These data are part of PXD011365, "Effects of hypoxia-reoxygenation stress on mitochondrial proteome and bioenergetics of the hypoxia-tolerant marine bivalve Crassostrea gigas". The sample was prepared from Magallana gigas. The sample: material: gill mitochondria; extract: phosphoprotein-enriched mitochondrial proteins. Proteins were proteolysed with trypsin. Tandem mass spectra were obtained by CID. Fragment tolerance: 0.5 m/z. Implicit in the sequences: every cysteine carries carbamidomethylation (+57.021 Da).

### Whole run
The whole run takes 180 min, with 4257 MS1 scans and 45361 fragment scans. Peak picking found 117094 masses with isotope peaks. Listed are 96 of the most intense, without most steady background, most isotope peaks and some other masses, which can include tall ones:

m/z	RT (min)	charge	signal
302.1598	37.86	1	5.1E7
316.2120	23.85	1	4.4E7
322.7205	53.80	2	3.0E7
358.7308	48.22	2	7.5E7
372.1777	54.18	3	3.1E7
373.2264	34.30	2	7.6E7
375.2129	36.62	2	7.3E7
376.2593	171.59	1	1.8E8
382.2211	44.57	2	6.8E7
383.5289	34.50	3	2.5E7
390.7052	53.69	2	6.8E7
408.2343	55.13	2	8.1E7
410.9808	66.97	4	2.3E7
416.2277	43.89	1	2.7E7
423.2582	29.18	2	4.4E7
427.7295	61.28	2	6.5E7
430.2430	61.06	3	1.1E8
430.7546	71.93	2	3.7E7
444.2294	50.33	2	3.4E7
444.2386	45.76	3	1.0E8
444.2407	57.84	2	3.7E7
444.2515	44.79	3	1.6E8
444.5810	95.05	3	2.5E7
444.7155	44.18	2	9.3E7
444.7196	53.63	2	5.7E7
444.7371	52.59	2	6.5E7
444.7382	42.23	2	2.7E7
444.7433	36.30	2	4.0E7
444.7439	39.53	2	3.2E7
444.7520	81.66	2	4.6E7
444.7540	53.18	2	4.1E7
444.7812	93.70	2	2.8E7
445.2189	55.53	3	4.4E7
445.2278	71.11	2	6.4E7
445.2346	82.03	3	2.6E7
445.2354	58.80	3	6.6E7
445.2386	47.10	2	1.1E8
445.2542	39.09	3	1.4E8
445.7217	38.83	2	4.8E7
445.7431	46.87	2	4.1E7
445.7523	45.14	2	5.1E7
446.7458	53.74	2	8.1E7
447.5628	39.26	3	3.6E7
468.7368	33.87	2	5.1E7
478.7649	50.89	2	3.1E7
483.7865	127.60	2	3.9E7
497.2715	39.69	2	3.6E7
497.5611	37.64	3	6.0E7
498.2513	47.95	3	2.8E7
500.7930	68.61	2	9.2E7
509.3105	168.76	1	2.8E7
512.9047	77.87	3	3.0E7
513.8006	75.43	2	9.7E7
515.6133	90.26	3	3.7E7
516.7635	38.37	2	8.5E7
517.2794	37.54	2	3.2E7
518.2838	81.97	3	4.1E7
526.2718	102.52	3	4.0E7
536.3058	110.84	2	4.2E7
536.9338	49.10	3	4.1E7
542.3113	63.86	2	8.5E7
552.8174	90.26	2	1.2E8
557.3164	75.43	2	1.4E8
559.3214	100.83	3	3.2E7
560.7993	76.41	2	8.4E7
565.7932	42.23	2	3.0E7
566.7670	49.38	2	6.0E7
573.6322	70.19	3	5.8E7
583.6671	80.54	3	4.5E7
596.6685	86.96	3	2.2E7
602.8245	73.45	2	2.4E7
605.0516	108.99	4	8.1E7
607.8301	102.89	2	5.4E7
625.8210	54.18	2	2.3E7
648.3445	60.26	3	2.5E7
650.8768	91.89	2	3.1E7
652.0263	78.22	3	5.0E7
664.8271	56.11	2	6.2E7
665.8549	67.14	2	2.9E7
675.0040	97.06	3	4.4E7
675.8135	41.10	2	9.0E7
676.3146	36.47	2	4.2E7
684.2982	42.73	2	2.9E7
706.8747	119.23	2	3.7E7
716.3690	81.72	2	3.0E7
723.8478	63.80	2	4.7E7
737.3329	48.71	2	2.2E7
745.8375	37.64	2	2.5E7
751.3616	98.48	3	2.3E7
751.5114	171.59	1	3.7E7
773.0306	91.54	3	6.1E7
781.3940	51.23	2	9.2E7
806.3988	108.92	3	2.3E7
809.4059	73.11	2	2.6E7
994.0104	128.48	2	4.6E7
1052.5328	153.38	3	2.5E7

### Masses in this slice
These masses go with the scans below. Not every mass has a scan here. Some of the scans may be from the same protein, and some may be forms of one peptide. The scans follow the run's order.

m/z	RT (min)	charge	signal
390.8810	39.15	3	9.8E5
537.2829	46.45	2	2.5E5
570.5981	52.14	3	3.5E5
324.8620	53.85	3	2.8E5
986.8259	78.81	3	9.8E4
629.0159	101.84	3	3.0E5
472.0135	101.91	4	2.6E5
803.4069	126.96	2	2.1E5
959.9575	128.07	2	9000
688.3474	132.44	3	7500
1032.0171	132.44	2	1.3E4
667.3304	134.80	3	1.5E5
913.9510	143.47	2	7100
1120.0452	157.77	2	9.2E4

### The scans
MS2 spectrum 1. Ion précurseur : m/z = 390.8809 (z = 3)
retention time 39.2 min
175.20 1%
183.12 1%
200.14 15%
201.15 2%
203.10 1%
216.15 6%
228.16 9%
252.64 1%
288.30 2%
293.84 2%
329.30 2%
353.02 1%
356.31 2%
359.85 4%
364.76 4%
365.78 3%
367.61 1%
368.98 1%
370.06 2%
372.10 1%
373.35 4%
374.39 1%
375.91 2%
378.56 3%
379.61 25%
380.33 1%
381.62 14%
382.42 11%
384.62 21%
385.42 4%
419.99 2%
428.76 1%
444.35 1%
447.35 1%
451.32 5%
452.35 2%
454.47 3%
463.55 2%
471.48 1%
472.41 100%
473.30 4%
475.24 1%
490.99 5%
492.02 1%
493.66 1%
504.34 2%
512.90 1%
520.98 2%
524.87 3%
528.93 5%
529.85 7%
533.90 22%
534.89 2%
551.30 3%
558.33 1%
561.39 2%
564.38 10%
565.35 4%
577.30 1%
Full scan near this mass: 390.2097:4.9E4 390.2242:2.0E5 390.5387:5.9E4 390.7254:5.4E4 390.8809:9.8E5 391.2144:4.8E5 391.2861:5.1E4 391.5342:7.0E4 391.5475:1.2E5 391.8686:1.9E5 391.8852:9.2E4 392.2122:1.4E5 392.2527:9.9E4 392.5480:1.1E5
Explained peaks:
200.14  a2
228.16  b2
364.76  y6^2+
472.41  y8^2+
528.93  y9^2+
Possible identities:
  NLSQSHPLFK | secure

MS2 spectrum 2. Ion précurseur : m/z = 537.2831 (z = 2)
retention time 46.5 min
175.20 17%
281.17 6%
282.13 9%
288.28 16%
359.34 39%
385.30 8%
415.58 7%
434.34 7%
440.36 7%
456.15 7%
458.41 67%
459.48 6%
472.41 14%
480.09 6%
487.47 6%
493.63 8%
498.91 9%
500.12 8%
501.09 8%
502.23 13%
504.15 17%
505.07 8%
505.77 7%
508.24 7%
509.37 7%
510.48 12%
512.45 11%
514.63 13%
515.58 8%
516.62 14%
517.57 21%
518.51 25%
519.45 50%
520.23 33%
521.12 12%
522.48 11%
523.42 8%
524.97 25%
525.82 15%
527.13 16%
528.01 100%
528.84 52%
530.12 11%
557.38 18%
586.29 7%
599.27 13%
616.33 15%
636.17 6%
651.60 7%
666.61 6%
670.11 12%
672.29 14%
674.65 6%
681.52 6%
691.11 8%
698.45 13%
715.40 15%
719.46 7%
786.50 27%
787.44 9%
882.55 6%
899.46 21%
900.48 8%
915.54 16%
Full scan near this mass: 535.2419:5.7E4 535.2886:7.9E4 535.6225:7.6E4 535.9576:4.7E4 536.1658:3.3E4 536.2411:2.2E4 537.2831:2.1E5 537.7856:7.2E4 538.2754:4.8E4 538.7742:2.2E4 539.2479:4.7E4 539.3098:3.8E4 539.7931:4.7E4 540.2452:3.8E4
Explained peaks:
175.20  y1
288.28  y2 or b3
359.34  y3
385.30  b4-NH3
440.36  y4-H2O
458.41  y4
459.48  y4 isotope
528.01  parent-H2O^2+
557.38  y5
599.27  b6-NH3
616.33  b6
698.45  b7-NH3
715.40  b7
786.50  y7
787.44  y7 isotope
882.55  b9-NH3
899.46  b9
900.48  b9 isotope
915.54  y8
Possible identities:
  SAENDVVAIR | secure

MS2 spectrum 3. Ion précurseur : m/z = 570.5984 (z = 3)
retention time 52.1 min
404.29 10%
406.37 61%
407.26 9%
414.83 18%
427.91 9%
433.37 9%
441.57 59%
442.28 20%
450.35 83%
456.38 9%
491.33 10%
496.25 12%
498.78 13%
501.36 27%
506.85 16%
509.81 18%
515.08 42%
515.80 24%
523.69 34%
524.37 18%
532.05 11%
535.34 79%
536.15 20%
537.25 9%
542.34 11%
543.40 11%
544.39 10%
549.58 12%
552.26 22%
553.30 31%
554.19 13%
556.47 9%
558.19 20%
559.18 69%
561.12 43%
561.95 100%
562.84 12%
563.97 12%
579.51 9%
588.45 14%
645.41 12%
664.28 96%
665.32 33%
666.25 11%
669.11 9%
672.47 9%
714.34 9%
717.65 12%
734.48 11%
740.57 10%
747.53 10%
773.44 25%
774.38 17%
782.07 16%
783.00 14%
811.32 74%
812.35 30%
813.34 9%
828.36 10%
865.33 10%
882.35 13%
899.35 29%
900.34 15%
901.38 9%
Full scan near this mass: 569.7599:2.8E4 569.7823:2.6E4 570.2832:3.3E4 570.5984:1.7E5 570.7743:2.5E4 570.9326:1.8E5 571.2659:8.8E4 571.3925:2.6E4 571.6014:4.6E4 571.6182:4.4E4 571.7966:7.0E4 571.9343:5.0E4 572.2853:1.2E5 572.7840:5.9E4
Explained peaks:
404.29  y3
414.83  b8^2+
441.57  y7^2+
450.35  b9^2+
498.78  y8^2+
523.69  b10^2+
535.34  y4
536.15  y4 isotope
542.34  b5
588.45  b11^2+
664.28  y5
665.32  y5 isotope
714.34  b7
811.32  y6
812.35  y6 isotope
828.36  b8
882.35  y7
899.35  b9
900.34  b9 isotope
Possible identities:
  KLNGEN[Deamidated]GNAFEMQEK | uncertain
  KLN[Deamidated]GENGNAFEMQEK | outside chance

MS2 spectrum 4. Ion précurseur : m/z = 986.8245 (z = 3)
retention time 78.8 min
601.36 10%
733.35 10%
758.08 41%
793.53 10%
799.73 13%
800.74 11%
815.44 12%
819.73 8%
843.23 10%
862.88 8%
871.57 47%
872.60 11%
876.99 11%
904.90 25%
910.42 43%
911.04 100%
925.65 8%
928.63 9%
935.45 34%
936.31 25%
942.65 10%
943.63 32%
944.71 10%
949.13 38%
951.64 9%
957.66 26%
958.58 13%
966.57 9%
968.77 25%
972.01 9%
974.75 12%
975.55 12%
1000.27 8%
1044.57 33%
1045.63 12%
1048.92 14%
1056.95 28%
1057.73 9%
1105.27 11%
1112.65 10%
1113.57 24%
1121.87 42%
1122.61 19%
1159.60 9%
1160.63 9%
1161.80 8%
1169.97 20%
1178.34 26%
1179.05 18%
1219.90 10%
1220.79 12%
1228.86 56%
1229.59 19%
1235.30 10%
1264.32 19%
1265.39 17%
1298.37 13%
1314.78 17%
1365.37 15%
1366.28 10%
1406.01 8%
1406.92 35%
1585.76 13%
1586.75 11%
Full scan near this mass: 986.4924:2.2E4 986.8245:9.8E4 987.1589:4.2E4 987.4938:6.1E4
Explained peaks:
733.35  y6
793.53  y14^2+
819.73  y21^3+
871.57  y15^2+
876.99  y23^3+
910.42  y24^3+
935.45  y16^2+
943.63  y8
944.71  y8 isotope
957.66  b17^2+
1000.27  y17^2+
1044.57  y9
1045.63  y9 isotope
1056.95  y18^2+ or b19^2+
1121.87  y19^2+
1159.60  y10
1160.63  b21-H2O^2+
1178.34  y20^2+
1228.86  y21^2+
1264.32  y22^2+
1298.37  b23^2+
1314.78  y23^2+
1365.37  y24^2+
1585.76  y14
1586.75  y14 isotope
Possible identities:
  IDTTATLENEKRPEAEDTPLLEQTDK selected as M+1 | probable

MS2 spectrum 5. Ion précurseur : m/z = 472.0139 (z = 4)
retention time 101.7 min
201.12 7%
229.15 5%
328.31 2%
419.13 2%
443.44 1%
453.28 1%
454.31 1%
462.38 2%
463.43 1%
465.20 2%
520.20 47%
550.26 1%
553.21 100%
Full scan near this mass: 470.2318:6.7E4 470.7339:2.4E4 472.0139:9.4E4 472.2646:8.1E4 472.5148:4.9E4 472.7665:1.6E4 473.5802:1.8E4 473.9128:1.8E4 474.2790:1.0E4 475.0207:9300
Explained peaks:
201.12  a2
229.15  b2
520.20  y14^3+
553.21  y5 or y15^3+
Possible identities:
  DLVFRPIGDYGVAVVHK | favoured

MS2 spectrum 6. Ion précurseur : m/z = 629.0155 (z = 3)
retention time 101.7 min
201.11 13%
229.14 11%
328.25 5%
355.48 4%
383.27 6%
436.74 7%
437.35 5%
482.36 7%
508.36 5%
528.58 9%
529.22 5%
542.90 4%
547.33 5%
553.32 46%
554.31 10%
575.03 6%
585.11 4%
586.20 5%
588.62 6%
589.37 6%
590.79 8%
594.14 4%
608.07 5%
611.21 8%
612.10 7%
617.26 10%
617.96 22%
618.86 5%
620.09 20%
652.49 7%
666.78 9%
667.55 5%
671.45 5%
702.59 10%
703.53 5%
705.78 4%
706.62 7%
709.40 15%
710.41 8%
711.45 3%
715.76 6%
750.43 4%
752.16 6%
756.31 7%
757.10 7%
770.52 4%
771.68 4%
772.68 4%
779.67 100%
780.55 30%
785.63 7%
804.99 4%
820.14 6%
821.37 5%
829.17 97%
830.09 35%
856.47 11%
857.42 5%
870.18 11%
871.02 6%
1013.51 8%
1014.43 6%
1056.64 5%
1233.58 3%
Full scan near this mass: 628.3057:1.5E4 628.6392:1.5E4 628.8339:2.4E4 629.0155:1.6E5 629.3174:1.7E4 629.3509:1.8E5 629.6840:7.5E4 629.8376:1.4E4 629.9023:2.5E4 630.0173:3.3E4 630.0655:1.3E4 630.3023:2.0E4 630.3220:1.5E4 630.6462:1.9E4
Explained peaks:
201.11  a2
229.14  b2
328.25  b3
383.27  y3
436.74  y8^2+
482.36  y4
553.32  y5
554.31  y5 isotope
590.79  y16^3+
617.26  b11^2+
652.49  y6
666.78  b12^2+
702.59  b13^2+
705.78  y13^2+
709.40  y7
779.67  y14^2+
829.17  y15^2+
870.18  b16^2+
1013.51  b9
1014.43  b9 isotope
1233.58  b11
Possible identities:
  DLVFRPIGDYGVAVVHK | secure

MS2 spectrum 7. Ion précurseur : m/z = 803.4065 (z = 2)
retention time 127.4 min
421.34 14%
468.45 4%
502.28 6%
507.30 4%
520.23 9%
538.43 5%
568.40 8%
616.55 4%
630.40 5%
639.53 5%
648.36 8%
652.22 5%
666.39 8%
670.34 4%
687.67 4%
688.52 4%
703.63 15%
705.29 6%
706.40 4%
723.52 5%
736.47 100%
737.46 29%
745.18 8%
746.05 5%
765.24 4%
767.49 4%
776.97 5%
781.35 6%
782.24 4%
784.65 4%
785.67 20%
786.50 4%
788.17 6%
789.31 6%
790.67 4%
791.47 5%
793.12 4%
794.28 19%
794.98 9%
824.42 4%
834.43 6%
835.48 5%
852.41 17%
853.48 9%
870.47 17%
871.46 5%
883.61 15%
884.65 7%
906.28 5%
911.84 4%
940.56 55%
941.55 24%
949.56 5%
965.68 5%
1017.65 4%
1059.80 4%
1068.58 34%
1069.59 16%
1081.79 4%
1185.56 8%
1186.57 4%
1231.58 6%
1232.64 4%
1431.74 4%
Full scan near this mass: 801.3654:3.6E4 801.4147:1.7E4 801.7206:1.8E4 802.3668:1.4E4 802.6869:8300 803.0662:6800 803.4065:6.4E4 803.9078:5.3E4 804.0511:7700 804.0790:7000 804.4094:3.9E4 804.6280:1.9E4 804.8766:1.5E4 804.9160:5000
Explained peaks:
421.34  y3
520.23  b5-H2O
538.43  b5
568.40  y4
639.53  y5
648.36  b6-H2O
666.39  b6
703.63  y12^2+
705.29  b7-H2O
723.52  b7
736.47  y6
737.46  y6 isotope
794.28  parent-H2O^2+
852.41  b8-H2O
853.48  b8-H2O isotope
870.47  b8
871.46  b8 isotope
883.61  y7
884.65  y7 isotope
940.56  y8
941.55  y8 isotope
949.56  b9-H2O
1068.58  y9
1069.59  y9 isotope
1185.56  b11
1186.57  b11 isotope
1431.74  b13
Possible identities:
  SLSSYQGFPAFFVR | secure

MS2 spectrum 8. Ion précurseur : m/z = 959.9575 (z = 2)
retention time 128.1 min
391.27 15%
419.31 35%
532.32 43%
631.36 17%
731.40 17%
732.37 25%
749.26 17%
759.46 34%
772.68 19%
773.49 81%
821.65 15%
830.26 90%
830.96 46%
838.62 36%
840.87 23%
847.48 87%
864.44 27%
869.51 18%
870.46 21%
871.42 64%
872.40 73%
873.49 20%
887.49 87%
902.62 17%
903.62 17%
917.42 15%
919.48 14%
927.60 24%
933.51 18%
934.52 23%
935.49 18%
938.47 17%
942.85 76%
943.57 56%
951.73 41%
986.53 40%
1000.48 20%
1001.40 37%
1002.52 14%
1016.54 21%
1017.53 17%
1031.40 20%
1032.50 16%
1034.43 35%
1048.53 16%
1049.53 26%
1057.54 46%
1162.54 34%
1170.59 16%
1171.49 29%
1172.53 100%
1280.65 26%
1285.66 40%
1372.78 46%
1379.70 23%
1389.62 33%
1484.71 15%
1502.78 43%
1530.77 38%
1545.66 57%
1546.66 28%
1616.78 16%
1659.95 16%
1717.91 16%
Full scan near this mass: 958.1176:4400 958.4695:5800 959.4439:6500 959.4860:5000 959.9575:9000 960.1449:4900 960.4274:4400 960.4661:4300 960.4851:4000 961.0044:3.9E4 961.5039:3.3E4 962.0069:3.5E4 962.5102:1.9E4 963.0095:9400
Explained peaks:
731.40  b6-H2O
732.37  b6-NH3
749.26  b6
830.26  y13^2+
871.42  y6
919.48  b8
1000.48  y7
1031.40  b9-NH3
1032.50  b9-NH3 isotope
1048.53  b9
1170.59  y9
1280.65  a11
Possible identities:
  FINPYNGLEPYSWYR | favoured

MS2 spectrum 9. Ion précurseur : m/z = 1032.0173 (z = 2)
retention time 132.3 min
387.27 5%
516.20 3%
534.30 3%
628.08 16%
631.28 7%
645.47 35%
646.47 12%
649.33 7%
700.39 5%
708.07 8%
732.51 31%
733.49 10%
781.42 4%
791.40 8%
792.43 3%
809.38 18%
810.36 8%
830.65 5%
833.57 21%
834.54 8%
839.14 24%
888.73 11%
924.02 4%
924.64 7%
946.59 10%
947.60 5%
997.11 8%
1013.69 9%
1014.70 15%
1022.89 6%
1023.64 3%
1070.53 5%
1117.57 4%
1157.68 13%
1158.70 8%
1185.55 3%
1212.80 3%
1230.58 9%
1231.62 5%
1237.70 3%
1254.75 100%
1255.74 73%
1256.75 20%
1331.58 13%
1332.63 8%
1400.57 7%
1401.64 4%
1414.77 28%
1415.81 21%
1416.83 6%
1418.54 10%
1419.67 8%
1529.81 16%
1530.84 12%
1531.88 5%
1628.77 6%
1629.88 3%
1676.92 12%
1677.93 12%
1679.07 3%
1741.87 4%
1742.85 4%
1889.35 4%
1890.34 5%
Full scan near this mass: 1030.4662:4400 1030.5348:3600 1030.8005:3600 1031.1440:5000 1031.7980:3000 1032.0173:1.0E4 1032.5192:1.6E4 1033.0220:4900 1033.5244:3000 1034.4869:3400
Explained peaks:
387.27  b4
516.20  b5-H2O
534.30  b5
628.08  y11^2+
631.28  b6-H2O
645.47  y5
646.47  y5 isotope
649.33  b6
708.07  y12^2+
732.51  y6
733.49  y6 isotope
781.42  a7
791.40  b7-H2O
792.43  b7-H2O isotope
809.38  b7
810.36  b7 isotope
833.57  y7
834.54  y7 isotope
839.14  y14^2+
888.73  y15^2+
924.02  y16^2+
946.59  y8
947.60  y8 isotope
1117.57  b10
1157.68  y10
1158.70  y10 isotope
1230.58  b11
1231.62  b11 isotope
1237.70  y11-NH3
1254.75  y11
1255.74  y11 isotope
1331.58  b12
1332.63  b12 isotope
1400.57  b13-H2O
1414.77  y12
1415.81  y12 isotope
1418.54  b13
1419.67  b13 isotope
1529.81  y13
1530.84  y13 isotope
1628.77  b15
1629.88  b15 isotope
1676.92  y14
1677.93  y14 isotope
1741.87  b16
1742.85  b16 isotope
Possible identities:
  SEAVFDCPPNLTSPILFR | secure

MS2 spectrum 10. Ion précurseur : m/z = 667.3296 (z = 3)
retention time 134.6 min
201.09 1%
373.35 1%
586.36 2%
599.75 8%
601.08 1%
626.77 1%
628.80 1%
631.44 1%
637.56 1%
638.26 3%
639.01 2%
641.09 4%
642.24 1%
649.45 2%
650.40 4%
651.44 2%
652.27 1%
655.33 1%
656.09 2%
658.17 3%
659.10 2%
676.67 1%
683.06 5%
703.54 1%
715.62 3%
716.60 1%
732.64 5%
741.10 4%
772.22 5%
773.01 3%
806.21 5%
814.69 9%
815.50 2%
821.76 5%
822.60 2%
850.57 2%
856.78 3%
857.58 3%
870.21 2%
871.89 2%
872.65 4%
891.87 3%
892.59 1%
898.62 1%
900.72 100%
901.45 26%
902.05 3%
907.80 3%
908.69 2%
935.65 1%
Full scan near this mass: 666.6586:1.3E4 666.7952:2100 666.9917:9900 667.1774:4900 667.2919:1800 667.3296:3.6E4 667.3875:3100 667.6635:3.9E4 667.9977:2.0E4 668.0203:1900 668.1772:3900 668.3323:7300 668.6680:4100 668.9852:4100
Explained peaks:
649.45  b6
650.40  b11^2+
741.10  y12^2+
814.69  y13^2+
871.89  y14^2+
900.72  y15^2+
Possible identities:
  SLGDFEVQYIFDPDAKR | probable

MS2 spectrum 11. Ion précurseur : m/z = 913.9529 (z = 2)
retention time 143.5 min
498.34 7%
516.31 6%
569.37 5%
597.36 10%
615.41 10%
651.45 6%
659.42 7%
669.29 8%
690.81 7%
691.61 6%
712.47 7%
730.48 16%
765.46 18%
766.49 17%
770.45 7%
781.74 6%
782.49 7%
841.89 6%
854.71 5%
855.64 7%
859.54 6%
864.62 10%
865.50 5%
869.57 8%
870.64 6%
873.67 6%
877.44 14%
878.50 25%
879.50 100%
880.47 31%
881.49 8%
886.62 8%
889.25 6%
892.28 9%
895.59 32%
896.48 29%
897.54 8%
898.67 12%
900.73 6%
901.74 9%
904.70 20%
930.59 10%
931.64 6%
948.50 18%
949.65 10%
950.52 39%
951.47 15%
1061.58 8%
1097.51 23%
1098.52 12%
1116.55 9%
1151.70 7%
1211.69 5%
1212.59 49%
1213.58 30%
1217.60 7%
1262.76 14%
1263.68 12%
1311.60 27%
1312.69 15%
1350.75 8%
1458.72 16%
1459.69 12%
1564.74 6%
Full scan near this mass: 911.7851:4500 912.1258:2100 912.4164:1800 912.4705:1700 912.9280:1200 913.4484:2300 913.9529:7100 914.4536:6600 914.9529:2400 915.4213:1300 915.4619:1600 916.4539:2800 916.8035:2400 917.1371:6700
Explained peaks: -
Possible identities: no reliable match

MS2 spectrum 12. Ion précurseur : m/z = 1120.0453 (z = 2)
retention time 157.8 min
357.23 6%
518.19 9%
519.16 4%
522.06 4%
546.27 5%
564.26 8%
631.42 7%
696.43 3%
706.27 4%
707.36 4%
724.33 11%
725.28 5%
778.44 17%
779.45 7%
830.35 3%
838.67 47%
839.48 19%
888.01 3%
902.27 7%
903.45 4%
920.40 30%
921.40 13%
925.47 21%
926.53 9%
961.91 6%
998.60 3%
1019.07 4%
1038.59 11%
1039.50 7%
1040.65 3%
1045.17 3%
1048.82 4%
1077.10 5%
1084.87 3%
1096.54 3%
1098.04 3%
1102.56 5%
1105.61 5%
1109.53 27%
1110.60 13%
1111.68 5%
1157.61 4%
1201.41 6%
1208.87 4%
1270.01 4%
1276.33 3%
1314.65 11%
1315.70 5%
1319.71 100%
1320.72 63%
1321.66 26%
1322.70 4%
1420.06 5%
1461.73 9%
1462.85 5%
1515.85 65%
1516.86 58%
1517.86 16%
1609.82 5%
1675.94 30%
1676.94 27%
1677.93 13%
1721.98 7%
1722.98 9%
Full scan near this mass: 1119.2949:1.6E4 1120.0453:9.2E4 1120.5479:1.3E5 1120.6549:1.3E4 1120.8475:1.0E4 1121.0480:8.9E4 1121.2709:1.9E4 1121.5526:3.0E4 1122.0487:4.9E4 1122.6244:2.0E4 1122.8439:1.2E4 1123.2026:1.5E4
Explained peaks:
518.19  y5
519.16  y5 isotope
546.27  b5-H2O
564.26  b5
631.42  y6
696.43  a6
706.27  b6-H2O
724.33  b6
725.28  b6 isotope
778.44  y7
779.45  y7 isotope
838.67  y15^2+
888.01  y16^2+
902.27  b8-H2O
903.45  b8-H2O isotope
920.40  b8
921.40  b8 isotope
925.47  y8
926.53  y8 isotope
1019.07  y18^2+
1038.59  y9
1039.50  y9 isotope
1102.56  a10
1109.53  y10
1110.60  y10 isotope
1314.65  b12
1315.70  b12 isotope
1319.71  y12
1320.72  y12 isotope
1461.73  b13
1462.85  b13 isotope
1515.85  y14
1516.86  y14 isotope
1675.94  y15
1676.94  y15 isotope
1721.98  b15
1722.98  b15 isotope
Possible identities:
  SDDFVCPVPIALFFINGDGR | secure

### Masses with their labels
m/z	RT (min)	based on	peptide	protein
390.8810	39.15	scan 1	NLSQSHPLFK	Allene oxide synthase-lipoxygenase protein (A0A8W8LDK4)
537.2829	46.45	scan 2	SAENDVVAIR	Vacuolar protein sorting-associated protein 13A (A0A8W8JIM8)
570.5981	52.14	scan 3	KLNGEN[Deamidated]GNAFEMQEK (site uncertain)	Neurogenic locus Notch protein (K1S0U1)
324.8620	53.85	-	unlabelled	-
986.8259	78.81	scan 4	IDTTATLENEKRPEAEDTPLLEQTDK selected as M+1	a variant or close relative of Neurogenic locus Notch protein (K1S0U1)
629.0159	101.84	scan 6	DLVFRPIGDYGVAVVHK	Uncharacterized protein (A0A8W8JT75)
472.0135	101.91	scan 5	DLVFRPIGDYGVAVVHK (uncertain)	Uncharacterized protein (A0A8W8JT75), if the peptide is right
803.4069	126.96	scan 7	SLSSYQGFPAFFVR	Neurogenic locus Notch protein (K1S0U1)
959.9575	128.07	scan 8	FINPYNGLEPYSWYR (uncertain)	Vacuolar protein sorting-associated protein 13A (A0A8W8JIM8), if the peptide is right
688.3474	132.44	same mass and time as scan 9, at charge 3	SEAVFDCPPNLTSPILFR	Vacuolar protein sorting-associated protein 13A (A0A8W8JIM8)
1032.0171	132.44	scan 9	SEAVFDCPPNLTSPILFR	Vacuolar protein sorting-associated protein 13A (A0A8W8JIM8)
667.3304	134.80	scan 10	SLGDFEVQYIFDPDAKR	Allene oxide synthase-lipoxygenase protein (A0A8W8LDK4)
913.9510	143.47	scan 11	unlabelled	-
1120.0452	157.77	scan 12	SDDFVCPVPIALFFINGDGR	Allene oxide synthase-lipoxygenase protein (A0A8W8LDK4)

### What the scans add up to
- Scans 1, 10 and 12: 3 peptides of Allene oxide synthase-lipoxygenase protein (A0A8W8LDK4, Magallana gigas). These scans cover residues 295-314, 380-389 and 615-631 of its 672 residues.
- Scans 2 and 9: 2 peptides of Vacuolar protein sorting-associated protein 13A (A0A8W8JIM8, Magallana gigas). These scans cover residues 2544-2561 and 3387-3396 of its 3517 residues. Scan 8 may belong here too.
- Scans 3, 4 and 7: 3 peptides of Neurogenic locus Notch protein (CGI_10004834, K1S0U1, Magallana gigas) or of its close relatives.